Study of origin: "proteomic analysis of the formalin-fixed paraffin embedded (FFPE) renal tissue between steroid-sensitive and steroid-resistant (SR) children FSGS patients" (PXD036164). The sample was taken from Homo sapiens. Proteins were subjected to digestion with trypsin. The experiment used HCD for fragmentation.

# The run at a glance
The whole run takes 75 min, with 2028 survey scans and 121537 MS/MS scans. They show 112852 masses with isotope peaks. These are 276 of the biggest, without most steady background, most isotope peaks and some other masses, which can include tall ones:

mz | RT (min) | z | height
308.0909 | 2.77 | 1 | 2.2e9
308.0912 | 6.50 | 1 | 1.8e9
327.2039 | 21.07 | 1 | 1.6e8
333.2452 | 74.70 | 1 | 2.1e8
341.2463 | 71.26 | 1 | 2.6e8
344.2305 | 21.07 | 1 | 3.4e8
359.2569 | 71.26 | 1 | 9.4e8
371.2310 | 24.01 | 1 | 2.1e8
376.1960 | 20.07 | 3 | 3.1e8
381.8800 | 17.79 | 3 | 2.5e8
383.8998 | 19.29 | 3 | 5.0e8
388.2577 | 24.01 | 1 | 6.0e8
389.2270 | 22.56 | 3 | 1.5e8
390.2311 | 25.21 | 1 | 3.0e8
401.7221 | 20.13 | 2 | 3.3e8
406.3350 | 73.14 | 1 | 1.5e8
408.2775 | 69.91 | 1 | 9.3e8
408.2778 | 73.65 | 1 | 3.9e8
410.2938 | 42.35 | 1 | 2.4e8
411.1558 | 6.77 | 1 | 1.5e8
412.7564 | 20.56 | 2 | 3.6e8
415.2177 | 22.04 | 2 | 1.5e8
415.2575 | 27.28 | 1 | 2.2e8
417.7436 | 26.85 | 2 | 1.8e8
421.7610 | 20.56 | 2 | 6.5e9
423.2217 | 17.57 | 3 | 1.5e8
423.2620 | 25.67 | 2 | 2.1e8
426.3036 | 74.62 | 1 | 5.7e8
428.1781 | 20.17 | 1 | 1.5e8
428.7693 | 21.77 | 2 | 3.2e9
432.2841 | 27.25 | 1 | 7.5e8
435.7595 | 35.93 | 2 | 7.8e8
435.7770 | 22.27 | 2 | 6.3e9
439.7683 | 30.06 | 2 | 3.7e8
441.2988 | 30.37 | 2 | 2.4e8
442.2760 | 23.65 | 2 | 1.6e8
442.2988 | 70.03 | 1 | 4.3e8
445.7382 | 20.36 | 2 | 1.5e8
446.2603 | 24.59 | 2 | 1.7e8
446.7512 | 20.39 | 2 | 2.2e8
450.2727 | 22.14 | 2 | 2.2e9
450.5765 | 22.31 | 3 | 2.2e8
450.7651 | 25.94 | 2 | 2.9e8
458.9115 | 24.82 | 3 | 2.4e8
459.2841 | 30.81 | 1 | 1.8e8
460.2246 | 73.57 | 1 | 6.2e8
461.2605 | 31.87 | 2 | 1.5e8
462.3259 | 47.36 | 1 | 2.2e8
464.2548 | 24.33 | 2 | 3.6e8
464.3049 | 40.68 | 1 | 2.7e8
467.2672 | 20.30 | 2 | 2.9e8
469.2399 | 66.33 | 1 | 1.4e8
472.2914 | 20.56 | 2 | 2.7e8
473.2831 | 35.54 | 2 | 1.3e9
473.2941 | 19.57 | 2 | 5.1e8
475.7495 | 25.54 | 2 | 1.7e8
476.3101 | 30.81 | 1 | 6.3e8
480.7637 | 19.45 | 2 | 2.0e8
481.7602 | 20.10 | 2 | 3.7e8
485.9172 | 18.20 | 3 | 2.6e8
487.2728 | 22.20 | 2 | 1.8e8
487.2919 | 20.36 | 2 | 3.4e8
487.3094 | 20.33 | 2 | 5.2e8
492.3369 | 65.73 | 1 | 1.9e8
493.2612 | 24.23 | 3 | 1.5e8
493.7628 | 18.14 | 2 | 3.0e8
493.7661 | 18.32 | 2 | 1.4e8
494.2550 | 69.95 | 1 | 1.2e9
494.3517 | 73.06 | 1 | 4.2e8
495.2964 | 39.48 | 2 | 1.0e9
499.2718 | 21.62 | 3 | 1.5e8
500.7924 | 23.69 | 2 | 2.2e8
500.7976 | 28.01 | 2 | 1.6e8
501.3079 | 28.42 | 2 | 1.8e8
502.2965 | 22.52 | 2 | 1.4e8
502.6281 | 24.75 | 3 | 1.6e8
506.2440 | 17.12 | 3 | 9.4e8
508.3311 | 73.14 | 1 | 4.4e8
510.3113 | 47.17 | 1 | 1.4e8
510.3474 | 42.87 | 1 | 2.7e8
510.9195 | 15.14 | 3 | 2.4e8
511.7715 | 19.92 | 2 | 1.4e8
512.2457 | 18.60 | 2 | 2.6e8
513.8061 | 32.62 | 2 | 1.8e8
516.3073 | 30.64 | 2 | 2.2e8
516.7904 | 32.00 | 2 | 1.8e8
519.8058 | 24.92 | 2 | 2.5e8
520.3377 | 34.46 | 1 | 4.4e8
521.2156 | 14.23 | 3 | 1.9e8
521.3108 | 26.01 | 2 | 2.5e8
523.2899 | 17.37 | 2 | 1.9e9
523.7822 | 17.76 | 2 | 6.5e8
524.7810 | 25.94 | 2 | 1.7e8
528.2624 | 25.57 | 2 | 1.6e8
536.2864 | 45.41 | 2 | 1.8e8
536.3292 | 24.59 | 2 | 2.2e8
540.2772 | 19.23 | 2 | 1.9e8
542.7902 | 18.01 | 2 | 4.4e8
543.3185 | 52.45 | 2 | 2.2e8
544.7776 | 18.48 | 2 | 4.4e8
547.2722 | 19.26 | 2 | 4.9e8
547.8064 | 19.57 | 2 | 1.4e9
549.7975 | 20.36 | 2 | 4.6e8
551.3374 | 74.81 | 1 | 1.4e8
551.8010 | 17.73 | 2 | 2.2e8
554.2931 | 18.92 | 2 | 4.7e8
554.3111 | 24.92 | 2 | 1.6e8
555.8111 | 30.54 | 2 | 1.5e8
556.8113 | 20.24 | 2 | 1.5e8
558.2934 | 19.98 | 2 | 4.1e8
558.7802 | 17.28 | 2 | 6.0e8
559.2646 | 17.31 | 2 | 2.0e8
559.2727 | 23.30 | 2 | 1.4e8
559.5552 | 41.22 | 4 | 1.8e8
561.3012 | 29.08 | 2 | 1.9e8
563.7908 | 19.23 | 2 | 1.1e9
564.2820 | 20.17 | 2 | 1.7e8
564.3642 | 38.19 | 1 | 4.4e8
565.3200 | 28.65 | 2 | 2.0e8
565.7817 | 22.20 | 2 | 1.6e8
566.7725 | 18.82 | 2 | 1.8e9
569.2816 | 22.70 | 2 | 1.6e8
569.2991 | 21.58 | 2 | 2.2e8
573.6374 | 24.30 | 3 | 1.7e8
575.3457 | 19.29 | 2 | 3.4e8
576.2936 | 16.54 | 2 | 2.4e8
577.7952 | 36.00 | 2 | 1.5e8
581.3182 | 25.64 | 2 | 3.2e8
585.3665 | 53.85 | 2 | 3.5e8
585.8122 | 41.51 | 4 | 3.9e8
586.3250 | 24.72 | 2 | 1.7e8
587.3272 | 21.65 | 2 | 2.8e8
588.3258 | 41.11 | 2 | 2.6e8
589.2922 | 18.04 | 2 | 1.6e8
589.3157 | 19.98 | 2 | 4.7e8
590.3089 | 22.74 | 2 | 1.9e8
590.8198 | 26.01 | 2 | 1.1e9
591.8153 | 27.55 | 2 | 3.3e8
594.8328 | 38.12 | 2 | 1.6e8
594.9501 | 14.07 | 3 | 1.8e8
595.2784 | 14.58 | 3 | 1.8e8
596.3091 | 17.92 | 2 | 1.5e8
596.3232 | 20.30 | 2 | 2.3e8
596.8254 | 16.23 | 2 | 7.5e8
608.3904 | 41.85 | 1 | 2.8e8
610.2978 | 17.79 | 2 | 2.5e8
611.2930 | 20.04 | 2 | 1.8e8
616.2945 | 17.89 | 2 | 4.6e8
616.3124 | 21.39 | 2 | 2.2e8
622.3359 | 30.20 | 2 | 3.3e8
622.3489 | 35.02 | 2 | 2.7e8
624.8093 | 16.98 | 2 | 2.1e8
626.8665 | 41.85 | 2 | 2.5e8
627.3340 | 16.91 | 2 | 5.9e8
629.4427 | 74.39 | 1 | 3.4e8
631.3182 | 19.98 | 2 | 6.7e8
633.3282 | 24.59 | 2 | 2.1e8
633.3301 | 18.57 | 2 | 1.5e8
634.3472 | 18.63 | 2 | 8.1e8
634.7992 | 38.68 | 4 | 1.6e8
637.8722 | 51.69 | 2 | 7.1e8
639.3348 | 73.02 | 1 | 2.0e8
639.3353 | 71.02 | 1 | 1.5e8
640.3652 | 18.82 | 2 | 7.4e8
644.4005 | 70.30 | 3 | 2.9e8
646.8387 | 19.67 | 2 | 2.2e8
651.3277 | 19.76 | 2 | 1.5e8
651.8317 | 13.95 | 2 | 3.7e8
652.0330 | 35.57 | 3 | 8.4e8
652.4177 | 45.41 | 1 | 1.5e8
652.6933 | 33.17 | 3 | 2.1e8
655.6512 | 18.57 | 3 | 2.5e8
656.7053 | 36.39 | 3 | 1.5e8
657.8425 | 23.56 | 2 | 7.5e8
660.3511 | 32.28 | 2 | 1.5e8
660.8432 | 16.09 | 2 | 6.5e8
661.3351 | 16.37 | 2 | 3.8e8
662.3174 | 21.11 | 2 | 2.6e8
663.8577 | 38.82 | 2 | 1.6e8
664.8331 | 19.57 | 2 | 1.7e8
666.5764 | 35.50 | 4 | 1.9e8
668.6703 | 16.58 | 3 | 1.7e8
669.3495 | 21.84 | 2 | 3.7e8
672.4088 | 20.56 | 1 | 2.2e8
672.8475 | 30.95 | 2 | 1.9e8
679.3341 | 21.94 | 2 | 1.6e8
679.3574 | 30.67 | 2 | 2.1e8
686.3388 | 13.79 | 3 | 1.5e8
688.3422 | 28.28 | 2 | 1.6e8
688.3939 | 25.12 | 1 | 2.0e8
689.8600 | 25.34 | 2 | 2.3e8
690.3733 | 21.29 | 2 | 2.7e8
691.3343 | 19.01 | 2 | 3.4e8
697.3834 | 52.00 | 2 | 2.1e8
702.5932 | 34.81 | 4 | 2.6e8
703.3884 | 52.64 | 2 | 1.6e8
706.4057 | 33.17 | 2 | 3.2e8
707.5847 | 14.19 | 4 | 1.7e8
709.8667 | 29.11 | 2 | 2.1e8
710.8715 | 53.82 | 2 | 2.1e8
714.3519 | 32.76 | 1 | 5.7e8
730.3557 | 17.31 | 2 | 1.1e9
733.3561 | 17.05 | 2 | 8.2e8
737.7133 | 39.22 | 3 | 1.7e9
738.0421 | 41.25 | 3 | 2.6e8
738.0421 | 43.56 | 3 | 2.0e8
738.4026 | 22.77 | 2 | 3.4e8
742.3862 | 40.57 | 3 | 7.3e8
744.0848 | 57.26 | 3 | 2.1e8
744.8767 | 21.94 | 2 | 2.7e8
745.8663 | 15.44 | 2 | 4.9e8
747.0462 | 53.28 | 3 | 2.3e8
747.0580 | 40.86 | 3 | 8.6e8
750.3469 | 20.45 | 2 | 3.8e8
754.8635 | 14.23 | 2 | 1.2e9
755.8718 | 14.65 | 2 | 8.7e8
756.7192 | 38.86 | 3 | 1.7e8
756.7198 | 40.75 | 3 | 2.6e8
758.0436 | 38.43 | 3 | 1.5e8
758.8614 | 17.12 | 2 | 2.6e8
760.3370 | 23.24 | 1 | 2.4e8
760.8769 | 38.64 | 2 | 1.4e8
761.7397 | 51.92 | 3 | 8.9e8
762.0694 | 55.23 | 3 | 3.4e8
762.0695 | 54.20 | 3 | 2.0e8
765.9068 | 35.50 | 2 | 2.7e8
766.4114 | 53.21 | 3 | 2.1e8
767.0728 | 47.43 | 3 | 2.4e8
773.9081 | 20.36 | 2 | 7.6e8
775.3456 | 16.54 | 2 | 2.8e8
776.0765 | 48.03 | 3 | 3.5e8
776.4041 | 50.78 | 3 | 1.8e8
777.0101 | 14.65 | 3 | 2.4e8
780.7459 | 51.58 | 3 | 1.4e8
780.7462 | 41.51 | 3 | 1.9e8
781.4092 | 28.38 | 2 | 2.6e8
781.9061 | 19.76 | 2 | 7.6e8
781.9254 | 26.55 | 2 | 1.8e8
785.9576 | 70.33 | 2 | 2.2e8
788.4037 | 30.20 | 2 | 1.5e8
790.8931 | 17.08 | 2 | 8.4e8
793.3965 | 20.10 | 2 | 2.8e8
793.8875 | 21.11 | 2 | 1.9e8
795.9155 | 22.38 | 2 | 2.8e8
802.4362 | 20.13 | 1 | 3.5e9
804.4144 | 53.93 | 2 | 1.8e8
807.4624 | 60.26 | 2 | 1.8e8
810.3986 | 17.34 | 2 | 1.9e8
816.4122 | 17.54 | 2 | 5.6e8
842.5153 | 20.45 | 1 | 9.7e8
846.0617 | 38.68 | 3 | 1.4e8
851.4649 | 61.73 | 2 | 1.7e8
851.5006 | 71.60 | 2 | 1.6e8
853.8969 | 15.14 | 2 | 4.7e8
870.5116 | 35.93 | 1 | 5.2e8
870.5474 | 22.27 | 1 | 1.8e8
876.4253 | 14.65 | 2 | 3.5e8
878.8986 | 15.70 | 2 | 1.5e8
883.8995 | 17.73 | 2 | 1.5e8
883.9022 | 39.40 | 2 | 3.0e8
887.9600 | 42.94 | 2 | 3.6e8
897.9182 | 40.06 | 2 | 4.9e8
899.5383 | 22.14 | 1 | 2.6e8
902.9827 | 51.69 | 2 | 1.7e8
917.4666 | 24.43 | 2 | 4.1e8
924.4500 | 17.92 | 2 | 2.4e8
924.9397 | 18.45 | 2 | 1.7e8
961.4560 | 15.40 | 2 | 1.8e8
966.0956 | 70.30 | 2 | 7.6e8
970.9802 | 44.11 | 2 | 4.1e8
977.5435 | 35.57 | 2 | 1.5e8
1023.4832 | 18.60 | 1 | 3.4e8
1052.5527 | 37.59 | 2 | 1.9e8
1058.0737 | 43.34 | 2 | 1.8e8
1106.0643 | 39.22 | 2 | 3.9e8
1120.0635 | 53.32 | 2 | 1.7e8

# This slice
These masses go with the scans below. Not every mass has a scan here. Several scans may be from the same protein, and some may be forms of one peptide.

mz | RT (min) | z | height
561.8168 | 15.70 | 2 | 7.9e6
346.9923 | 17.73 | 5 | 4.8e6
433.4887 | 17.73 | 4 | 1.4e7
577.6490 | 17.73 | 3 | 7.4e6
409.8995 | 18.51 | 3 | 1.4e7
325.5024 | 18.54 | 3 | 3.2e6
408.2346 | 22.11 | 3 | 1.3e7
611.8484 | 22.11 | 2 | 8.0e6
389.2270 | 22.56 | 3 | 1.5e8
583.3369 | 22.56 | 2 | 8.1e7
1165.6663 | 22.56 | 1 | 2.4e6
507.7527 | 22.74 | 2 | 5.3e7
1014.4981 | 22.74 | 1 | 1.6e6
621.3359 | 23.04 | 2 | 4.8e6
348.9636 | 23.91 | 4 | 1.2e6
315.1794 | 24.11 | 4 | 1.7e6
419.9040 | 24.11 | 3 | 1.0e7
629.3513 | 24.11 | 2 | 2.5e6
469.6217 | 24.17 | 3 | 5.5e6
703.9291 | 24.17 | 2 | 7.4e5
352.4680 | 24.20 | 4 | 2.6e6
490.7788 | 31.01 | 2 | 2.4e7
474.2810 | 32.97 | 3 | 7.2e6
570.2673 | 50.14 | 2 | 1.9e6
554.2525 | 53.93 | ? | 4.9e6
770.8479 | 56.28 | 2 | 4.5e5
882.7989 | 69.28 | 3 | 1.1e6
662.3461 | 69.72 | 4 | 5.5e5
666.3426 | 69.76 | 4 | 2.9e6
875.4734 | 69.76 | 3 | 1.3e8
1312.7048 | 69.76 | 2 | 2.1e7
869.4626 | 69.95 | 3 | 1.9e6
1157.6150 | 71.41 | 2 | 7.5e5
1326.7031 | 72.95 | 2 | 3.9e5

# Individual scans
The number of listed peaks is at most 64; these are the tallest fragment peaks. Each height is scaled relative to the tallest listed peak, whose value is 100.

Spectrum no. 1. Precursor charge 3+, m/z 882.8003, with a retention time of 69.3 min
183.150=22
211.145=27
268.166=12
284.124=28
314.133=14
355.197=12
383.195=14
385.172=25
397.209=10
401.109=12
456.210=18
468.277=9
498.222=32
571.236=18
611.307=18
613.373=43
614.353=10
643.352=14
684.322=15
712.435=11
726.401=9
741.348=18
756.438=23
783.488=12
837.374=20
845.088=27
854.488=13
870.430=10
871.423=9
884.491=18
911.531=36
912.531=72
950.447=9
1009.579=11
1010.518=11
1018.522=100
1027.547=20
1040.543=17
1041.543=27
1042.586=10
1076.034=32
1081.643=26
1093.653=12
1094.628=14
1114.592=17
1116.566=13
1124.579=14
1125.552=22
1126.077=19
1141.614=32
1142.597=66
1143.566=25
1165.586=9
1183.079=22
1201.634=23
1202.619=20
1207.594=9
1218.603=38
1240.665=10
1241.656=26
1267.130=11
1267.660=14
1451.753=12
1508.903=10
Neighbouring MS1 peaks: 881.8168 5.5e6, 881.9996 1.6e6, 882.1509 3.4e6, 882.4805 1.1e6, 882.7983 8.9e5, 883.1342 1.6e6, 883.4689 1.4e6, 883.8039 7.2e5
Putative peptide: no confident match

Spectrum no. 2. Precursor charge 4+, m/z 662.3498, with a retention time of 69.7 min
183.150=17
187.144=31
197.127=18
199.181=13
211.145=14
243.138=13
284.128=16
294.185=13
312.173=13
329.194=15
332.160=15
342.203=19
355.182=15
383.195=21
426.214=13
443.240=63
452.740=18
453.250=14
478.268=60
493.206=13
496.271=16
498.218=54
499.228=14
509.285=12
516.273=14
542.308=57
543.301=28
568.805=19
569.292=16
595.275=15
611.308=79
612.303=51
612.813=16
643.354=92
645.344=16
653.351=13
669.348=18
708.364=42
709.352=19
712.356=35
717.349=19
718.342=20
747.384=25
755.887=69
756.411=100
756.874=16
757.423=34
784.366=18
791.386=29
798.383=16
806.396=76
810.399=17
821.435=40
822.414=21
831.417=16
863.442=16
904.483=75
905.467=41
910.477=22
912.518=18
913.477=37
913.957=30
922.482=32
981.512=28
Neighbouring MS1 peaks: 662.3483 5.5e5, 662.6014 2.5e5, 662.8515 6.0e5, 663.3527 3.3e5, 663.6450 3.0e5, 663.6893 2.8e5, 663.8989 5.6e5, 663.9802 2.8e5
Putative peptide: IPADVDPLTITSSLSSDGVLTVNGPR + a sodium ion in place of a proton (+21.982 Da) (site open) - fairly confident, 90%
Protein: Alpha-crystallin B chain (CRYAB, P02511)
Identified fragments: 329.194 y3, 443.240 y4, 542.308 y5, 643.354 y6, 912.518 y9, 612.303 y12^2, 712.356 y14^2, 755.887 y15^2, 806.396 y16^2, 913.477 y18^2, 211.145 b2, 496.271 b5, 611.308 b6, 708.364 b7, 821.435 b8, 922.482 b9, 426.214 y4-NH3, 516.273 y10-H2O^2, 478.268 b5-H2O, 904.483 b9-H2O, 183.150 a2, 383.195 internal PADV, 498.218 internal PADVD, 595.275 internal PADVDP

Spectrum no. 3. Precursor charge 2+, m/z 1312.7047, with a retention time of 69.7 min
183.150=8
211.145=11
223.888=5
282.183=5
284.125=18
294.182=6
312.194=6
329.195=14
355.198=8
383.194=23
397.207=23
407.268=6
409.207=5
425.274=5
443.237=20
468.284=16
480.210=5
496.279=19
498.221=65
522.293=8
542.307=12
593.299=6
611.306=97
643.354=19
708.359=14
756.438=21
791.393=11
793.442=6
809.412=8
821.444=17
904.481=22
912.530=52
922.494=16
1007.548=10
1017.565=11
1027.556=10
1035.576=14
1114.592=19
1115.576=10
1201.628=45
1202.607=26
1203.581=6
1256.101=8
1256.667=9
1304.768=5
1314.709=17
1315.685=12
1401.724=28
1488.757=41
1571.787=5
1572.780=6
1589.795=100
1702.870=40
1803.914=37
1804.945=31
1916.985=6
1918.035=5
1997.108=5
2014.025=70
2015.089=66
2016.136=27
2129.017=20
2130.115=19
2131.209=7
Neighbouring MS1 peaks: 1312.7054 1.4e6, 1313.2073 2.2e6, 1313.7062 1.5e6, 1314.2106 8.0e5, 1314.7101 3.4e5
Relative to scan 2, the neutral mass is about 21.98 Da lighter. The peaks in common include scan 2's b7, b8, b9, y3, y4, y5, y6 and y9.
Putative peptide: IPADVDPLTITSSLSSDGVLTVNGPR - confident, 99%
Protein: Alpha-crystallin B chain (CRYAB, P02511)
Identified fragments: 329.195 y3, 443.237 y4, 542.307 y5, 643.354 y6, 756.438 y7, 912.530 y9, 1027.556 y10, 1114.592 y11, 1201.628 y12, 1314.709 y13, 1401.724 y14, 1488.757 y15, 1007.548 y20^2, 211.145 b2, 282.183 b3, 397.207 b4, 496.279 b5, 611.306 b6, 708.359 b7, 821.444 b8, 922.494 b9, 1035.576 b10, 1572.780 y16-NH3, 593.299 b6-H2O, 904.481 b9-H2O, 1017.565 b10-H2O, 183.150 a2, 468.284 a5, 284.125 internal PAD, 294.182 internal PLT-H2O, 312.194 internal PLT, 383.194 internal PADV, 425.274 internal PLTI, 498.221 internal PADVD

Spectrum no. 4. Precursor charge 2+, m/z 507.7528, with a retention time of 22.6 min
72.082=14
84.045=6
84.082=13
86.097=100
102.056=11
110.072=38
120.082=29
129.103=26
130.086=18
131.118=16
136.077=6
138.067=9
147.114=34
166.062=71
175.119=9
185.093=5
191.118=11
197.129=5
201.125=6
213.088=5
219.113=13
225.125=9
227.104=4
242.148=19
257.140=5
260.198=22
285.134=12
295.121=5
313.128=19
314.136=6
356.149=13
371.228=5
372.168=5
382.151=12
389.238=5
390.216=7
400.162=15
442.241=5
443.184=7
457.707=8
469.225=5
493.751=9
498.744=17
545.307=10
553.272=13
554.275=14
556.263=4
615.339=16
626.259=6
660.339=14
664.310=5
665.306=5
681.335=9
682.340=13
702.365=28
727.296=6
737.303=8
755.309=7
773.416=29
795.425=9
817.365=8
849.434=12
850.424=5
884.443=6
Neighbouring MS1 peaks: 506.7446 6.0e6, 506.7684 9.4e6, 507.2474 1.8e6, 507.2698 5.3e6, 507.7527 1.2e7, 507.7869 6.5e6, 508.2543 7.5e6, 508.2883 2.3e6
Putative peptide: [Formyl]-HFSPEELK - fairly confident, 90%
Protein: Alpha-crystallin B chain (CRYAB, P02511)
Identified fragments: 147.114 y1, 260.198 y2, 389.238 y3, 615.339 y5, 702.365 y6, 849.434 y7, 166.062 b1, 313.128 b2, 400.162 b3, 626.259 b5, 755.309 b6, 129.103 y1-H2O, 130.086 y1-NH3, 371.228 y3-H2O, 295.121 b2-H2O, 382.151 b3-H2O, 737.303 b6-H2O, 138.067 a1, 285.134 a2, 372.168 a3, 498.744 p-H2O^2, 185.093 internal SP, 227.104 internal PE, 314.136 internal SPE, 356.149 internal PEE, 84.045 E-H2O immonium, 84.082 K-NH3 immonium, 86.097 L/I immonium, 102.056 E immonium, 110.072 H immonium, 120.082 F immonium

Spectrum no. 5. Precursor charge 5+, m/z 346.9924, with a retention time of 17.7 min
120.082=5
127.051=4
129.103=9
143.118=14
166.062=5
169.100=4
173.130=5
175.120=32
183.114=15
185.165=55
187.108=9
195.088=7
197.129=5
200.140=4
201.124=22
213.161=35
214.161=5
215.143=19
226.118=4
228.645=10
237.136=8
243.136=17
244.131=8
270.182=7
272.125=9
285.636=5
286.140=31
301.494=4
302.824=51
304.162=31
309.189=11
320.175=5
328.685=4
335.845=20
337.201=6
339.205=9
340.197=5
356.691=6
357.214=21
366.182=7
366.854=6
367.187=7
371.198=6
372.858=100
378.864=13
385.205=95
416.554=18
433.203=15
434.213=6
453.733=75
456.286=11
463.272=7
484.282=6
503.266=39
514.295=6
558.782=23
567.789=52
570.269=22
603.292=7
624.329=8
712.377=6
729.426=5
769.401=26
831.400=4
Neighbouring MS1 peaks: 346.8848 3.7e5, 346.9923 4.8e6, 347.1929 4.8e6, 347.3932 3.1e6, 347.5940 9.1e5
Putative peptide: VLGDVIEVHGK[Methyl]HEER - fairly confident, 90%
Protein: Alpha-crystallin B chain (CRYAB, P02511)
Identified fragments: 175.120 y1, 304.162 y2, 433.203 y3, 570.269 y4, 285.636 y4^2, 712.377 y5, 356.691 y5^2, 769.401 y6, 453.733 y7^2, 302.824 y7^3, 503.266 y8^2, 335.845 y8^3, 567.789 y9^2, 378.864 y9^3, 624.329 y10^2, 416.554 y10^3, 213.161 b2, 270.182 b3, 385.205 b4, 484.282 b5, 558.782 y9-H2O^2, 185.165 a2, 357.214 a4, 456.286 a5, 195.088 internal HG, 200.140 internal GK[Methyl], 237.136 internal VH, 243.136 internal IE, 272.125 internal GDV, 286.140 internal LGD, 337.201 internal HGK[Methyl]

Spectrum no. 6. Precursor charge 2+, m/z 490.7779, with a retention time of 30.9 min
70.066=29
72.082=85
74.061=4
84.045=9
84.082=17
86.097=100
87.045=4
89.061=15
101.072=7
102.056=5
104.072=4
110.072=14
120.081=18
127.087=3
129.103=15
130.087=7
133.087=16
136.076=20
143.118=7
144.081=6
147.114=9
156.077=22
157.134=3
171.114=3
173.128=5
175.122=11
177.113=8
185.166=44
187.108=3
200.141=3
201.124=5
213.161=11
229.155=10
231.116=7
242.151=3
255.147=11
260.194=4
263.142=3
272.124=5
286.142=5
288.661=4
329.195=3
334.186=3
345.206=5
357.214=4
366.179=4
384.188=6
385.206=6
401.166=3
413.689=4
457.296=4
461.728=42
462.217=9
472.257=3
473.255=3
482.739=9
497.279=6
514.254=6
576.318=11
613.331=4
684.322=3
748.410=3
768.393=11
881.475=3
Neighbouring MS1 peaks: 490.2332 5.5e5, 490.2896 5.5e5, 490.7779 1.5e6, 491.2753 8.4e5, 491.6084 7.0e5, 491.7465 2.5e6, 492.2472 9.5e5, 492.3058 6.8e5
Putative peptide: VLGDVIEVH - fairly confident, 90%
Protein: Alpha-crystallin B chain (CRYAB, P02511)
Identified fragments: 156.077 y1, 255.147 y2, 384.188 y3, 497.279 y4, 768.393 y7, 881.475 y8, 213.161 b2, 385.206 b4, 366.179 y3-H2O, 185.166 a2, 357.214 a4, 143.118 internal LG-CO, 171.114 internal LG, 272.124 internal GDV, 286.142 internal LGD, 72.082 V immonium, 84.045 E-H2O immonium, 86.097 L/I immonium, 102.056 E immonium, 110.072 H immonium

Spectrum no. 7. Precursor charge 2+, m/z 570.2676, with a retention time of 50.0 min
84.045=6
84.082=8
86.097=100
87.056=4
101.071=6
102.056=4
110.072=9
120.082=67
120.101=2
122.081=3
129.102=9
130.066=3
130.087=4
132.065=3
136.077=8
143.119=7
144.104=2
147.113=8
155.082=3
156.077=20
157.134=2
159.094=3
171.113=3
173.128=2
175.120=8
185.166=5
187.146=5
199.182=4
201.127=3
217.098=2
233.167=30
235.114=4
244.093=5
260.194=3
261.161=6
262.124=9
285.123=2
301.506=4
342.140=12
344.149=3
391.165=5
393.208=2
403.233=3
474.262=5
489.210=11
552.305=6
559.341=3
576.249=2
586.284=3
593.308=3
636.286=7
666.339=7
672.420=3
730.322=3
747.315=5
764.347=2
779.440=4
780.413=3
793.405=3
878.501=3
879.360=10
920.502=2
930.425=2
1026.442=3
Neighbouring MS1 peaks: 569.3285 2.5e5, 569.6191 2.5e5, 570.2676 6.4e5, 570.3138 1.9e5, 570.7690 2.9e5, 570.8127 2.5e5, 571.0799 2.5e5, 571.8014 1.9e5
Putative peptide: LFDQFFGEH - confident, 99%
Protein: Alpha-crystallin B chain (CRYAB, P02511)
Identified fragments: 156.077 y1, 285.123 y2, 342.140 y3, 489.210 y4, 636.286 y5, 764.347 y6, 879.360 y7, 1026.442 y8, 261.161 b2, 747.315 y6-NH3, 233.167 a2, 244.093 internal DQ, 391.165 internal FDQ, 84.045 E-H2O immonium, 86.097 L/I immonium, 101.071 Q immonium, 102.056 E immonium, 110.072 H immonium, 120.082 F immonium

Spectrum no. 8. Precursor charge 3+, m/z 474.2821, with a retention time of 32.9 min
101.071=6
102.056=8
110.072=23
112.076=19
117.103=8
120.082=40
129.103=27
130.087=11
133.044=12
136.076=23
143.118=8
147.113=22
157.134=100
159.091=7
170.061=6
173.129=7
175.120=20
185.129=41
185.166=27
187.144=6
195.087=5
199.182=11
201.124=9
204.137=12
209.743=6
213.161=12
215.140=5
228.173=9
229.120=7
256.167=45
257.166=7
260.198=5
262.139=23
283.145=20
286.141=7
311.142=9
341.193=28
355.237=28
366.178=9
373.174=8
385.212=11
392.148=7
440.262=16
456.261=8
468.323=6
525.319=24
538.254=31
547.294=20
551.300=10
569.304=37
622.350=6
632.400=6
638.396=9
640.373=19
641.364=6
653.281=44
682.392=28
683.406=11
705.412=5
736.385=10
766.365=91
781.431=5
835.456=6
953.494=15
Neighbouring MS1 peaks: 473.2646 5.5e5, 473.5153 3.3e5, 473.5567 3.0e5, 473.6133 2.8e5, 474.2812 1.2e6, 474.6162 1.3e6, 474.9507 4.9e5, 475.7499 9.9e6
Putative peptide: [Formyl]-VKVLGDVIEVHGK - leaning, 70%; VK[Formyl]VLGDVIEVHGK - doubtful, 15%
The doubt is over which residue is modified.
Protein: Alpha-crystallin B chain (CRYAB, P02511)
Identified fragments, assuming the first: 147.113 y1, 204.137 y2, 341.193 y3, 440.262 y4, 569.304 y5, 682.392 y6, 953.494 y9, 256.167 b2, 355.237 b3, 468.323 b4, 640.373 b6, 129.103 y1-H2O, 130.087 y1-NH3, 551.300 y5-H2O, 622.350 b6-H2O, 228.173 a2, 286.141 internal LGD, 366.178 internal EVH, 385.212 internal VLGD, 102.056 E immonium, 110.072 H immonium

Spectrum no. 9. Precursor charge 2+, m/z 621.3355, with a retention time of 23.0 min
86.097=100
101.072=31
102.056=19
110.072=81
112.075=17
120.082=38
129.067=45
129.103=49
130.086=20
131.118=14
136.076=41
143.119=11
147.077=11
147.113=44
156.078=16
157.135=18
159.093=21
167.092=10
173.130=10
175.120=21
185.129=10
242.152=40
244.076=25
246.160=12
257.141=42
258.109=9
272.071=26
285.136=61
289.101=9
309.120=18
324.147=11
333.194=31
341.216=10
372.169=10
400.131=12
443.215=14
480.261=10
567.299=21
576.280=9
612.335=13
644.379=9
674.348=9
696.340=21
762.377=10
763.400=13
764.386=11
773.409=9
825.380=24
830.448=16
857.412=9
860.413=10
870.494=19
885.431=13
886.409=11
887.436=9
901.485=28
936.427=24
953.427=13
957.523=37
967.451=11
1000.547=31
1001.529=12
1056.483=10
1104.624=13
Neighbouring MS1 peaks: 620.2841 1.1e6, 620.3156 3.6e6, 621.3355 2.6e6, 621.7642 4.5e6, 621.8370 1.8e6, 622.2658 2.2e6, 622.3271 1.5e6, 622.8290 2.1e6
Putative peptide: HFSPEELK[Formyl]VK - doubtful, 25%
Protein: Alpha-crystallin B chain (CRYAB, P02511), if the peptide is right
Identified fragments: 147.113 y1, 870.494 y7, 957.523 y8, 285.136 b2, 372.169 b3, 129.103 y1-H2O, 130.086 y1-NH3, 257.141 a2, 612.335 p-H2O^2, 86.097 L/I immonium, 102.056 E immonium, 110.072 H immonium, 120.082 F immonium

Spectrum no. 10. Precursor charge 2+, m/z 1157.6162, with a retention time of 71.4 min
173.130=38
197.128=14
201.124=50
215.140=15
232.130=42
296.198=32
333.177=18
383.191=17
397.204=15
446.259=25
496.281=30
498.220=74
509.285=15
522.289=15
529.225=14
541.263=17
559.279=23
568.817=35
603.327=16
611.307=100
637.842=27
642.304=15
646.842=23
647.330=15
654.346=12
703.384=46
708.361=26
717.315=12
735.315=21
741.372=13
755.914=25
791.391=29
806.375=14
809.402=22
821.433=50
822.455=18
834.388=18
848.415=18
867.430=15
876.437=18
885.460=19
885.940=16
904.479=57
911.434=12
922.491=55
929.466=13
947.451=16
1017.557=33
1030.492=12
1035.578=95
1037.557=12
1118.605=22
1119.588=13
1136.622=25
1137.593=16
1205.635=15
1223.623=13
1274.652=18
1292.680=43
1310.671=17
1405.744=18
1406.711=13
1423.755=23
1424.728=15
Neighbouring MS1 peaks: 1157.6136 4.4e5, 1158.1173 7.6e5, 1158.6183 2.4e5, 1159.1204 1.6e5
Compared with scan 3, the neutral mass is about 310.18 Da lighter. Shared peaks include that scan's b4, b5, b6, b7, b8, b9 and b10. Shifted by that mass: scan 3's y5 to 232.130 (y2 here), y6 to 333.177 (y3 here), y7 to 446.259 (y4 here).
Putative peptide: IPADVDPLTITSSLSSDGVLTVN - confident, 99%
Protein: Alpha-crystallin B chain (CRYAB, P02511)
Identified fragments: 232.130 y2, 333.177 y3, 446.259 y4, 397.204 b4, 496.281 b5, 611.307 b6, 708.361 b7, 821.433 b8, 922.491 b9, 1035.578 b10, 1136.622 b11, 1310.671 b13, 1423.755 b14, 904.479 b9-H2O, 1017.557 b10-H2O, 1118.605 b11-H2O, 1205.635 b12-H2O, 1292.680 b13-H2O, 1405.744 b14-H2O, 173.130 internal SL-CO, 197.128 internal LT-H2O, 201.124 internal SL, 215.140 internal LT, 383.191 internal PADV, 498.220 internal PADVD

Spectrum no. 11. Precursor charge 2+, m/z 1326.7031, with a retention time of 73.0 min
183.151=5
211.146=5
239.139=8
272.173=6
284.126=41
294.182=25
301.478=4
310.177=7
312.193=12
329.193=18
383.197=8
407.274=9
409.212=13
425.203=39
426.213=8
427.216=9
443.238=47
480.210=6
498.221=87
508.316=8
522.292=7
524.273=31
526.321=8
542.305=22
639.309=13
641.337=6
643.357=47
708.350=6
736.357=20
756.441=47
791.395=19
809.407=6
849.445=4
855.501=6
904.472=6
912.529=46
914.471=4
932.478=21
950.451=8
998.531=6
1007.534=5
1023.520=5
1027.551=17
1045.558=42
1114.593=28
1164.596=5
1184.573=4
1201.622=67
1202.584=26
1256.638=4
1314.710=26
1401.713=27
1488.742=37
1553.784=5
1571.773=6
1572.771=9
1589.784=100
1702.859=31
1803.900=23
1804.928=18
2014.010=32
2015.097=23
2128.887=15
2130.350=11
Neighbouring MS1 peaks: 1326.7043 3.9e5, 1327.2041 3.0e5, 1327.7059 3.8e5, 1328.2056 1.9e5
Against scan 3, this peptide measures about 28.00 Da heavier. The peaks in common include that scan's y9, y10, y11, y12, y13, y14, y15 and y20^2. Moved by the same mass: scan 3's b2 to 239.139, b3 to 310.177, b4 to 425.203, b5 to 524.273, b6 to 639.309.
Putative peptide: [Formyl]-IPADVDPLTITSSLSSDGVLTVNGPR - fairly confident, 90%
Protein: Alpha-crystallin B chain (CRYAB, P02511)
Identified fragments: 272.173 y2, 329.193 y3, 443.238 y4, 542.305 y5, 643.357 y6, 756.441 y7, 855.501 y8, 912.529 y9, 1027.551 y10, 1114.593 y11, 1201.622 y12, 1314.710 y13, 1401.713 y14, 1488.742 y15, 1589.784 y16, 1007.534 y20^2, 239.139 b2, 310.177 b3, 425.203 b4, 524.273 b5, 639.309 b6, 736.357 b7, 849.445 b8, 1164.596 b11, 426.213 y4-NH3, 1184.573 y12-NH3, 1571.773 y16-H2O, 1572.771 y16-NH3, 998.531 y20-H2O^2, 932.478 b9-H2O, 1045.558 b10-H2O, 211.146 a2, 284.126 internal PAD, 294.182 internal PLT-H2O, 312.193 internal PLT, 427.216 internal DPLT, 498.221 internal PADVD, 526.321 internal PLTIT

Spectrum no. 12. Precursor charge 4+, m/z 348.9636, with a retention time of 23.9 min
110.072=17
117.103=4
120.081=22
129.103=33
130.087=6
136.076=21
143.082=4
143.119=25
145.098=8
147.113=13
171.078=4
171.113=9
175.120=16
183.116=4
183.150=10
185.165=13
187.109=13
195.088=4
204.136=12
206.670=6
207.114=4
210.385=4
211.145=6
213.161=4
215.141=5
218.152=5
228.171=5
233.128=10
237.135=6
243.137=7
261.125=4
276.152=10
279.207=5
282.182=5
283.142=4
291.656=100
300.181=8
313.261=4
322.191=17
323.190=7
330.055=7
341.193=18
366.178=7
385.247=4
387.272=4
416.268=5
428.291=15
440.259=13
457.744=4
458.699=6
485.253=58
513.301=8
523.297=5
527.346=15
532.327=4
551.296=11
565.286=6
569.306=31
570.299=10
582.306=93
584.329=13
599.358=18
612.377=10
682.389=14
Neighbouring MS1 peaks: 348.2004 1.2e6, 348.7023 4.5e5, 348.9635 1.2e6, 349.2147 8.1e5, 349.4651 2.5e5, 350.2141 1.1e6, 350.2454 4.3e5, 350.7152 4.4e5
Putative peptide: VKVLGDVIEVHGK - confident, 99%
Protein: Alpha-crystallin B chain (CRYAB, P02511)
Identified fragments: 147.113 y1, 204.136 y2, 341.193 y3, 440.259 y4, 569.306 y5, 682.389 y6, 228.171 b2, 612.377 b6, 129.103 y1-H2O, 130.087 y1-NH3, 187.109 y2-NH3, 551.296 y5-H2O, 276.152 y5-H2O^2, 211.145 b2-NH3, 366.178 internal EVH, 110.072 H immonium

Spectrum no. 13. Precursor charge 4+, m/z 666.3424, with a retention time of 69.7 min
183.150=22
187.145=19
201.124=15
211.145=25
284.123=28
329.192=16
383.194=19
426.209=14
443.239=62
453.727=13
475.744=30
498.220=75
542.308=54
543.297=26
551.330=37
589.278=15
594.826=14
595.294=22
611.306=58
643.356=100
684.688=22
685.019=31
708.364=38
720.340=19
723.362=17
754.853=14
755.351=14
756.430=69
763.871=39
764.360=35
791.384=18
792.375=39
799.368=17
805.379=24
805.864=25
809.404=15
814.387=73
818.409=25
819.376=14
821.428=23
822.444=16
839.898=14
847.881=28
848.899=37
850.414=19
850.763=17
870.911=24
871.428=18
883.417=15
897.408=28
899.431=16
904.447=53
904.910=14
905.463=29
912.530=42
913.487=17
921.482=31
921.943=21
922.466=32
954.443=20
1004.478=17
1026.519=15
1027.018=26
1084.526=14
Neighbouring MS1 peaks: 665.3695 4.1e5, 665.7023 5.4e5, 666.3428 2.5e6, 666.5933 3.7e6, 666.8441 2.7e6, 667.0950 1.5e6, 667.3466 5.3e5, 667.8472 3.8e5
Compared with scan 3, the neutral mass is about 37.95 Da heavier. Shared peaks include that scan's b6, b7, y3, y4, y5, y6, y7 and y9. Moved by the same mass, divided by the ion's charge: that scan's y20^2 to 1026.519.
Putative peptide: IPADVDPLTITSSLSSDGVLTVNGPR, carrying a calcium ion in place of two protons (+37.947 Da) at an undetermined site - fairly confident, 90%
Protein: Alpha-crystallin B chain (CRYAB, P02511)
Identified fragments: 329.192 y3, 443.239 y4, 542.308 y5, 643.356 y6, 756.430 y7, 912.530 y9, 720.340 y14^2, 763.871 y15^2, 814.387 y16^2, 1026.519 y20^2, 211.145 b2, 611.306 b6, 708.364 b7, 426.209 y4-NH3, 754.853 y15-H2O^2, 755.351 y15-NH3^2, 805.379 y16-H2O^2, 805.864 y16-NH3^2, 183.150 a2, 201.124 internal SL, 284.123 internal PAD, 383.194 internal PADV, 498.220 internal PADVD, 1027.018 y20^2 M+1

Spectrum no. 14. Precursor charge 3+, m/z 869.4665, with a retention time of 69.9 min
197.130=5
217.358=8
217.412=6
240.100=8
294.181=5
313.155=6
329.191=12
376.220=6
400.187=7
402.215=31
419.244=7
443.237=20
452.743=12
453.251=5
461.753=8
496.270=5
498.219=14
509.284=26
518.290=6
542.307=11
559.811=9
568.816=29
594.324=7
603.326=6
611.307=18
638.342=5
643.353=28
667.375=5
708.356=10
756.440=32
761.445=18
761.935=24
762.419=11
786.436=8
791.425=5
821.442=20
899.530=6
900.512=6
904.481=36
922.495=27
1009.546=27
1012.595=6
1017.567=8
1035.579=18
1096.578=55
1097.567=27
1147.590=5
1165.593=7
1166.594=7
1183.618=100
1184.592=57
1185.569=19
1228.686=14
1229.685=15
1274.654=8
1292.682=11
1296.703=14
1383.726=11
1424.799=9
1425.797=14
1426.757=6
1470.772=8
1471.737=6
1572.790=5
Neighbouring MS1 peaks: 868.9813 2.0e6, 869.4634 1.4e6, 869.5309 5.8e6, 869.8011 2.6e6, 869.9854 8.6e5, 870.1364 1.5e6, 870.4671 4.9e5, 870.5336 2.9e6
Relative to scan 3, the neutral mass is about 18.02 Da lighter. The peaks in common include that scan's b8, b9, b10, y3, y4, y5, y6 and y7. Moved by the same mass: scan 3's y10 to 1009.546, y11 to 1096.578, y12 to 1183.618, y13 to 1296.703, y14 to 1383.726.
Putative peptide: IPADVDPLTITSSLSSD[Dehydrated]GVLTVNGPR - fairly confident, 85%
Protein: Alpha-crystallin B chain (CRYAB, P02511)
Identified fragments: 329.191 y3, 443.237 y4, 542.307 y5, 643.353 y6, 756.440 y7, 1009.546 y10, 1096.578 y11, 1183.618 y12, 1296.703 y13, 1383.726 y14, 1470.772 y15, 496.270 b5, 611.307 b6, 708.356 b7, 821.442 b8, 922.495 b9, 1035.579 b10, 1165.593 y12-H2O, 1166.594 y12-NH3, 904.481 b9-H2O, 1017.567 b10-H2O, 1292.682 b13-H2O, 498.219 internal PADVD

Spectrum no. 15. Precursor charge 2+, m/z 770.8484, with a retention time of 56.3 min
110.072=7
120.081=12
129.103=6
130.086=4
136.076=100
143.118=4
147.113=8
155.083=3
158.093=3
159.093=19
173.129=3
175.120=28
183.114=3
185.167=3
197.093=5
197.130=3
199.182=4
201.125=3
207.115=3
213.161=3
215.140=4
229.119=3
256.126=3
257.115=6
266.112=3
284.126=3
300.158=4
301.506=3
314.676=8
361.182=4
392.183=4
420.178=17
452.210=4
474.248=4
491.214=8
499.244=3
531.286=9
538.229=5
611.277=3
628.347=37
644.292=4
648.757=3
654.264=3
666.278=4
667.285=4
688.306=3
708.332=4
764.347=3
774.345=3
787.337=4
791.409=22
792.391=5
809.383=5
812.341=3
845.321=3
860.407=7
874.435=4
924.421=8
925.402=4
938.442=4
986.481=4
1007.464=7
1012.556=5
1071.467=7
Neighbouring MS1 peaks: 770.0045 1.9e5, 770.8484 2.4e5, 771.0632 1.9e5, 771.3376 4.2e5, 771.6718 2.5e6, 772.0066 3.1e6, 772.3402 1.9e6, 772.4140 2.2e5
Putative peptide: [Formyl]-APSWFDTGLSEM[Oxidation]R - fairly confident, 85%
Protein: Alpha-crystallin B chain (CRYAB, P02511)
Identified fragments: 175.120 y1, 538.229 y4, 708.332 y6, 809.383 y7, 924.421 y8, 1071.467 y9, 197.093 b2, 284.126 b3, 158.093 y1-NH3, 266.112 b3-H2O, 256.126 a3, 120.081 F immonium, 159.093 W immonium

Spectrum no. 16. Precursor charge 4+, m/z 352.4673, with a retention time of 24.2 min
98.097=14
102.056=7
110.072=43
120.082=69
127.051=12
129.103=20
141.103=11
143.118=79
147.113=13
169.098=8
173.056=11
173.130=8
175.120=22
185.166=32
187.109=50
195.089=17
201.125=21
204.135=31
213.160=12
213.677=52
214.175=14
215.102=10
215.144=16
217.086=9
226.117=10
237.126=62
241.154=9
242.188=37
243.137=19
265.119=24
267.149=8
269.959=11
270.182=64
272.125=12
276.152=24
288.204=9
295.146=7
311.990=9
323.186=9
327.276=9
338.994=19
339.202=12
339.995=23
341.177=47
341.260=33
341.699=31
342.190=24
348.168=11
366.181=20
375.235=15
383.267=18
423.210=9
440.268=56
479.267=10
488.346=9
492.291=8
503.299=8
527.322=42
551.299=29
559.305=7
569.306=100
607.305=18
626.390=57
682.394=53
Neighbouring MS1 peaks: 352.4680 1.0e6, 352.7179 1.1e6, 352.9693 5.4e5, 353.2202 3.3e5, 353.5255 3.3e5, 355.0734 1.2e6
Against scan 12, this peptide measures about 14.01 Da heavier. The peaks in common include scan 12's y1, y2, y4, y5 and y6. Shifted by that mass: scan 12's b2 to 242.188, b6 to 626.390.
Putative peptide: VK[Methyl]VLGDVIEVHGK - fairly confident, 85%
Protein: Alpha-crystallin B chain (CRYAB, P02511)
Identified fragments: 147.113 y1, 204.135 y2, 440.268 y4, 569.306 y5, 682.394 y6, 341.699 y6^2, 242.188 b2, 341.260 b3, 626.390 b6, 129.103 y1-H2O, 187.109 y2-NH3, 323.186 y3-H2O, 551.299 y5-H2O, 276.152 y5-H2O^2, 270.182 internal VLG, 272.125 internal GDV, 348.168 internal EVH-H2O, 366.181 internal EVH, 479.267 internal IEVH, 102.056 E immonium, 110.072 H immonium

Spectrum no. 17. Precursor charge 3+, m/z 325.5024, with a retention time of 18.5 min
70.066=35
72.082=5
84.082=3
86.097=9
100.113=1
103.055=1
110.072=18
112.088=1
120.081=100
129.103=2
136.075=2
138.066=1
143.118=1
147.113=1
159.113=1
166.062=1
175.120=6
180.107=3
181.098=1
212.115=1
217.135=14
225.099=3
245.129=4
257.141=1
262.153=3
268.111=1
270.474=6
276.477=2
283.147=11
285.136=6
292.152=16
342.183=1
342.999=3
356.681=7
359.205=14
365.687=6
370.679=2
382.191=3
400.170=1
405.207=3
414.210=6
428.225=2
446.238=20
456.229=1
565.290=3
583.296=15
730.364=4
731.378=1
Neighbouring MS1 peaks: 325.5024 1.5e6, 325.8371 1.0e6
Putative peptide: FPFHSPSR - confident, 99%
Protein: Alpha-crystallin B chain (CRYAB, P02511)
Identified fragments: 175.120 y1, 262.153 y2, 359.205 y3, 180.107 y3^2, 446.238 y4, 583.296 y5, 292.152 y5^2, 730.364 y6, 365.687 y6^2, 414.210 y7^2, 276.477 y7^3, 245.129 b2, 342.183 y3-NH3, 428.225 y4-H2O, 565.290 y5-H2O, 283.147 y5-H2O^2, 356.681 y6-H2O^2, 405.207 y7-H2O^2, 217.135 a2, 225.099 internal HS, 257.141 internal FH-CO, 285.136 internal FH, 382.191 internal PFH, 70.066 P immonium, 110.072 H immonium, 112.088 R-NH3 immonium, 120.081 F immonium

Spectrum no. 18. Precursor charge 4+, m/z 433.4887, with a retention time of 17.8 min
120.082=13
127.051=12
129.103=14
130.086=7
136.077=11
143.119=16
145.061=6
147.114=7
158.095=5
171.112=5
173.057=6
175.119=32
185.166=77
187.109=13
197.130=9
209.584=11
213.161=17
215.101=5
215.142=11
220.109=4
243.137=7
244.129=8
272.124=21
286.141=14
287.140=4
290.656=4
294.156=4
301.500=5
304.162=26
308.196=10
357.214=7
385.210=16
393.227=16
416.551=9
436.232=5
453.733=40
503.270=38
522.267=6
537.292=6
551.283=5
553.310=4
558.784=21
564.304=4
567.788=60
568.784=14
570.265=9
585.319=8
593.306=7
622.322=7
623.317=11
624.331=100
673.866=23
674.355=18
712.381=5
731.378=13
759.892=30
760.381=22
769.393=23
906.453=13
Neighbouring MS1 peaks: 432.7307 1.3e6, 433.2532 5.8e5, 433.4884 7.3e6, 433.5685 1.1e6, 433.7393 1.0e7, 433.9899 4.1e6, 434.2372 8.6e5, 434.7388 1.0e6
Same neutral mass as scan 5, at another charge and at about the same time. Shared peaks include scan 5's y4, y5, y6, y7^2, y8^2, y9^2, y10^2 and y10^3.
Putative peptide: VLGDVIEVHGK[Methyl]HEER - fairly confident, 90%
Protein: Alpha-crystallin B chain (CRYAB, P02511)
Identified fragments: 175.119 y1, 304.162 y2, 570.265 y4, 712.381 y5, 769.393 y6, 906.453 y7, 453.733 y7^2, 503.270 y8^2, 567.788 y9^2, 624.331 y10^2, 416.551 y10^3, 673.866 y11^2, 731.378 y12^2, 759.892 y13^2, 213.161 b2, 385.210 b4, 158.095 y1-NH3, 287.140 y2-NH3, 558.784 y9-H2O^2, 185.166 a2, 357.214 a4, 143.119 internal LG-CO, 145.061 internal GD-CO, 171.112 internal LG, 173.057 internal GD, 272.124 internal GDV, 286.141 internal LGD, 294.156 internal VHG

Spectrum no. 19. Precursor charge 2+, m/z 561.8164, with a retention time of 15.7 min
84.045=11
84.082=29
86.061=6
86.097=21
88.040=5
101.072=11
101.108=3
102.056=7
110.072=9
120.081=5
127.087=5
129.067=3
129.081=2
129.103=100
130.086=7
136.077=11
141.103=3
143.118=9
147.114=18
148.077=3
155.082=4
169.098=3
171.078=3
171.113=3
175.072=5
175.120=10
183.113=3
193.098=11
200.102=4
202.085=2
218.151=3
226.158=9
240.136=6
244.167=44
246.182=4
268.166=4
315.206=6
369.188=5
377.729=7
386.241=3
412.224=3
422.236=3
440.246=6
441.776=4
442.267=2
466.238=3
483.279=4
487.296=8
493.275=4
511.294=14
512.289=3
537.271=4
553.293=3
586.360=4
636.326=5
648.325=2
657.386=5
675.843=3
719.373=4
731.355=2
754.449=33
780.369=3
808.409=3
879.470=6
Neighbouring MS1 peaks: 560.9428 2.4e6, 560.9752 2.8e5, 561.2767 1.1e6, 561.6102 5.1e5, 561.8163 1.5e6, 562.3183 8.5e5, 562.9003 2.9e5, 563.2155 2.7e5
Putative peptide: EE[Dehydrated]KPAVTAAPK - tentative, 45%; E[Dehydrated]EKPAVTAAPK - tentative, 45%
The doubt is over which residue is modified.
Protein: Alpha-crystallin B chain (CRYAB, P02511)
Identified fragments, assuming the first: 147.114 y1, 244.167 y2, 315.206 y3, 386.241 y4, 487.296 y5, 586.360 y6, 657.386 y7, 754.449 y8, 377.729 y8^2, 441.776 y9^2, 466.238 b4, 537.271 b5, 636.326 b6, 369.188 b7^2, 808.409 b8, 879.470 b9, 129.103 y1-H2O, 130.086 y1-NH3, 226.158 y2-H2O, 719.373 b7-H2O, 102.056 a1, 553.293 p-NH3^2, 240.136 internal AAP, 268.166 internal PAV, 511.294 internal PAVTAA, 84.045 E-H2O immonium, 84.082 K-NH3 immonium, 101.108 K immonium

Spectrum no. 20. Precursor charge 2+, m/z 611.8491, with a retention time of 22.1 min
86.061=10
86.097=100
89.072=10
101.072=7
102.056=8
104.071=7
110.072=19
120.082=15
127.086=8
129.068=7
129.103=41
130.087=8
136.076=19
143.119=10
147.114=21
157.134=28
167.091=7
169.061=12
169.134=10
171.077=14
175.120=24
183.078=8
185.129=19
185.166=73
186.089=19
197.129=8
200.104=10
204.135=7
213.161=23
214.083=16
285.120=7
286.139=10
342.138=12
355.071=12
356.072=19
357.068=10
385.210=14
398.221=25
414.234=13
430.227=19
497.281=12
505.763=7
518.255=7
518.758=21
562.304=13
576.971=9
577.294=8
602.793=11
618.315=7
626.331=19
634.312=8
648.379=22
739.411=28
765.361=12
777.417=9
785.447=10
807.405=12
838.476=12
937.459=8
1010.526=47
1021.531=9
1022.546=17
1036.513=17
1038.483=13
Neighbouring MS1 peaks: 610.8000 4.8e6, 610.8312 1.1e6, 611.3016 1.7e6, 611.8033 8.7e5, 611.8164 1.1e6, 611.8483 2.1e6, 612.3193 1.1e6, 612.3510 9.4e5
Compared with scan 6, the neutral mass is about 242.14 Da heavier. Recurring here: that scan's b2 and b4. Shifted by that mass: that scan's y1 to 398.221 (y3 here), y2 to 497.281 (y4 here), y3 to 626.331 (y5 here), y4 to 739.411 (y6 here), y7 to 1010.526 (y9 here).
Putative peptide: VLGDVIEVH[Carbamidomethyl]GK - fairly confident, 90%
Protein: Alpha-crystallin B chain (CRYAB, P02511)
Identified fragments: 147.114 y1, 204.135 y2, 398.221 y3, 497.281 y4, 626.331 y5, 739.411 y6, 838.476 y7, 1010.526 y9, 505.763 y9^2, 562.304 y10^2, 213.161 b2, 385.210 b4, 129.103 y1-H2O, 130.087 y1-NH3, 185.166 a2, 286.139 internal LGD, 86.097 L/I immonium, 102.056 E immonium, 110.072 H immonium

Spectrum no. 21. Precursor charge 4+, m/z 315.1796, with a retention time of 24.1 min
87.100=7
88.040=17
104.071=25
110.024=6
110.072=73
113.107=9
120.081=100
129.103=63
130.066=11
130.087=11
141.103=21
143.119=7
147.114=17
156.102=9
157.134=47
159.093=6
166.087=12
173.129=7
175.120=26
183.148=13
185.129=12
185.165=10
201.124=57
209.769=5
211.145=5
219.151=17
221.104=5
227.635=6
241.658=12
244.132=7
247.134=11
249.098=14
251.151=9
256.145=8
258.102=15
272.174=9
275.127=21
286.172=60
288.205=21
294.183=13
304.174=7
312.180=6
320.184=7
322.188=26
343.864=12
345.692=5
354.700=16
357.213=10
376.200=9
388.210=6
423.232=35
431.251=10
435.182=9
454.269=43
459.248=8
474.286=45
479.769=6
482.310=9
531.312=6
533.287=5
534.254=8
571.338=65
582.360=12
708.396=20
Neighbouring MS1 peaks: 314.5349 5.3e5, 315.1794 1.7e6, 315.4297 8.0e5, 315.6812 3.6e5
Putative peptide: DIAIHHPWIR - confident, 99%
Protein: Alpha-crystallin B chain (CRYAB, P02511)
Identified fragments: 175.120 y1, 288.205 y2, 474.286 y3, 571.338 y4, 286.172 y4^2, 708.396 y5, 354.700 y5^2, 423.232 y6^2, 479.769 y7^2, 320.184 y7^3, 343.864 y8^3, 533.287 b9-H2O^2, 88.040 a1, 201.124 a2, 322.188 internal AIH, 388.210 internal IHH, 459.248 internal AIHH, 110.072 H immonium, 159.093 W immonium

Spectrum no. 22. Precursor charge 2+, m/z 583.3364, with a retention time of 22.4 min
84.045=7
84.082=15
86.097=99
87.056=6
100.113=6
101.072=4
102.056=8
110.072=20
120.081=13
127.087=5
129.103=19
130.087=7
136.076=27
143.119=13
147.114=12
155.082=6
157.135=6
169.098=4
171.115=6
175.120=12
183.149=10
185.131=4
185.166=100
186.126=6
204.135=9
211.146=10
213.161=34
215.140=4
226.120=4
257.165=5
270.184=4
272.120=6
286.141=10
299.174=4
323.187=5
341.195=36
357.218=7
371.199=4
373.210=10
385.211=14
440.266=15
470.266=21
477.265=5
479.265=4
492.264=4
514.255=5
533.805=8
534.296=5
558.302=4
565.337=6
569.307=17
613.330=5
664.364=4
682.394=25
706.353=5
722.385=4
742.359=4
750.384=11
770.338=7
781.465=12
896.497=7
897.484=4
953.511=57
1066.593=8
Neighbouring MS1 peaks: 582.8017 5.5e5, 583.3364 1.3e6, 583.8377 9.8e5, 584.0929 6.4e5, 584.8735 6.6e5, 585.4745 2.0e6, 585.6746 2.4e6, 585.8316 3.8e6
Against scan 20, the neutral mass is about 57.03 Da lighter. Recurring here: scan 20's b2, b4, y1 and y2. Moved by the same mass: scan 20's y3 to 341.195, y4 to 440.266, y5 to 569.307, y6 to 682.394, y7 to 781.465.
Putative peptide: VLGDVIEVHGK - confident, 99%
Protein: Alpha-crystallin B chain (CRYAB, P02511)
Identified fragments: 147.114 y1, 204.135 y2, 341.195 y3, 440.266 y4, 569.307 y5, 682.394 y6, 781.465 y7, 896.497 y8, 953.511 y9, 477.265 y9^2, 1066.593 y10, 533.805 y10^2, 213.161 b2, 270.184 b3, 385.211 b4, 129.103 y1-H2O, 130.087 y1-NH3, 186.126 y2-H2O, 323.187 y3-H2O, 185.166 a2, 357.218 a4, 143.119 internal LG-CO, 171.115 internal LG, 286.141 internal LGD, 479.265 internal IEVH, 84.045 E-H2O immonium, 84.082 K-NH3 immonium, 86.097 L/I immonium, 102.056 E immonium, 110.072 H immonium

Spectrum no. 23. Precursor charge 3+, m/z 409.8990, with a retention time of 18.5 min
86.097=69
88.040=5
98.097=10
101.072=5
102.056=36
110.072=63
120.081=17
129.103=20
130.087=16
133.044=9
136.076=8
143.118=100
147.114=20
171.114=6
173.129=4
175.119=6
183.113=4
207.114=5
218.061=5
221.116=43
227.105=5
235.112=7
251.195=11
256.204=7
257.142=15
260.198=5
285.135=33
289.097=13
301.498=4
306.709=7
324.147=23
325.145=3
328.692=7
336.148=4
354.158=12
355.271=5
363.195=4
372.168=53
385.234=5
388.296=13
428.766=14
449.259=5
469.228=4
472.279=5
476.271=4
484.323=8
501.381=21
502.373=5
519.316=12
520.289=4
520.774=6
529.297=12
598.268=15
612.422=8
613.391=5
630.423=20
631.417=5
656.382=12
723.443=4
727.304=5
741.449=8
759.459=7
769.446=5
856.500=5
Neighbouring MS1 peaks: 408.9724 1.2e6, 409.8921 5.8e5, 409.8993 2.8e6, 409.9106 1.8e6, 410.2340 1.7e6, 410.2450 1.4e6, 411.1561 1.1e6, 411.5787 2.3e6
Putative peptide: HFSPEELK[Methyl]VK - tentative, 60%
Protein: Alpha-crystallin B chain (CRYAB, P02511), if the peptide is right
Identified fragments: 147.114 y1, 388.296 y3, 501.381 y4, 251.195 y4^2, 630.423 y5, 759.459 y6, 856.500 y7, 428.766 y7^2, 472.279 y8^2, 285.135 b2, 372.168 b3, 469.228 b4, 235.112 b4^2, 598.268 b5, 727.304 b6, 129.103 y1-H2O, 130.087 y1-NH3, 612.422 y5-H2O, 613.391 y5-NH3, 306.709 y5-H2O^2, 741.449 y6-H2O, 354.158 b3-H2O, 257.142 a2, 227.105 internal PE, 256.204 internal LK[Methyl], 355.271 internal LK[Methyl]V, 86.097 L/I immonium, 102.056 E immonium, 110.072 H immonium, 120.081 F immonium

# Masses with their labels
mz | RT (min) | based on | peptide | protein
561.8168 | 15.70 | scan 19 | EE[Dehydrated]KPAVTAAPK (site uncertain) | CRYAB
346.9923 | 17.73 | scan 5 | VLGDVIEVHGK[Methyl]HEER | CRYAB
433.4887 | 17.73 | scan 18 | VLGDVIEVHGK[Methyl]HEER | CRYAB
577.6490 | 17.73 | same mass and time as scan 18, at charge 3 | VLGDVIEVHGK[Methyl]HEER | CRYAB
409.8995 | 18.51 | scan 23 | HFSPEELK[Methyl]VK (uncertain) | CRYAB, if the peptide is right
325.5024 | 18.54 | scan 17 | FPFHSPSR | CRYAB
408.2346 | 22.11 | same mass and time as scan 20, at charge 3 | VLGDVIEVH[Carbamidomethyl]GK | CRYAB
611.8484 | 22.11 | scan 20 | VLGDVIEVH[Carbamidomethyl]GK | CRYAB
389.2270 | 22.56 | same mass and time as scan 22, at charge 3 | VLGDVIEVHGK | CRYAB
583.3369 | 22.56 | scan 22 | VLGDVIEVHGK | CRYAB
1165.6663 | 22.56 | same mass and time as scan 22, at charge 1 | VLGDVIEVHGK | CRYAB
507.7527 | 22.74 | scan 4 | [Formyl]-HFSPEELK | CRYAB
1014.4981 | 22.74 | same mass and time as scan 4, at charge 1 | [Formyl]-HFSPEELK | CRYAB
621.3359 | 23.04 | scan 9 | HFSPEELK[Formyl]VK (only a guess) | CRYAB, if the peptide is right
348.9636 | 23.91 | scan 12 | VKVLGDVIEVHGK | CRYAB
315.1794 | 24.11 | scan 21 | DIAIHHPWIR | CRYAB
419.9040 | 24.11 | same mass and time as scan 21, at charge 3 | DIAIHHPWIR | CRYAB
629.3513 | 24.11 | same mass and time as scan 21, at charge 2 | DIAIHHPWIR | CRYAB
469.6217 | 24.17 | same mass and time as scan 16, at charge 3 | VK[Methyl]VLGDVIEVHGK | CRYAB
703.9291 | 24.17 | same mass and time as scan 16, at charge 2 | VK[Methyl]VLGDVIEVHGK | CRYAB
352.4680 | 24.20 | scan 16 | VK[Methyl]VLGDVIEVHGK | CRYAB
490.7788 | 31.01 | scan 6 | VLGDVIEVH | CRYAB
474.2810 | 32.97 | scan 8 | [Formyl]-VKVLGDVIEVHGK (site uncertain) | CRYAB
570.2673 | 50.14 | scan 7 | LFDQFFGEH | CRYAB
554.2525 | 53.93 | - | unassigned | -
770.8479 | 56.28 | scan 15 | [Formyl]-APSWFDTGLSEM[Oxidation]R | CRYAB
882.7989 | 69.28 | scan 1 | unassigned | -
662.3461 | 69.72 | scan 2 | IPADVDPLTITSSLSSDGVLTVNGPR, carrying a sodium ion in place of a proton (+21.982 Da) at an undetermined site | CRYAB
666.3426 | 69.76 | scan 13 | IPADVDPLTITSSLSSDGVLTVNGPR with a calcium ion in place of two protons (+37.947 Da) (unlocalised) | CRYAB
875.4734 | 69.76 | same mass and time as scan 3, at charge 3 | IPADVDPLTITSSLSSDGVLTVNGPR | CRYAB
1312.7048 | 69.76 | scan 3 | IPADVDPLTITSSLSSDGVLTVNGPR | CRYAB
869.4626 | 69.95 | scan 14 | IPADVDPLTITSSLSSD[Dehydrated]GVLTVNGPR | CRYAB
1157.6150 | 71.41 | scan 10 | IPADVDPLTITSSLSSDGVLTVN | CRYAB
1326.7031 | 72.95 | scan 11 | [Formyl]-IPADVDPLTITSSLSSDGVLTVNGPR | CRYAB

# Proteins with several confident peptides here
- Scans 2, 3, 4, 5, 6, 7, 8, 10, 11, 12, 13, 14, 15, 16, 17, 18, 19, 20, 21 and 22: 12 peptides of Alpha-crystallin B chain (CRYAB, P02511). These scans cover residues 2-11, 15-31, 57-69, 83-107, 124-149 and 164-174 of its 175 residues. Scans 9 and 23 may belong here too.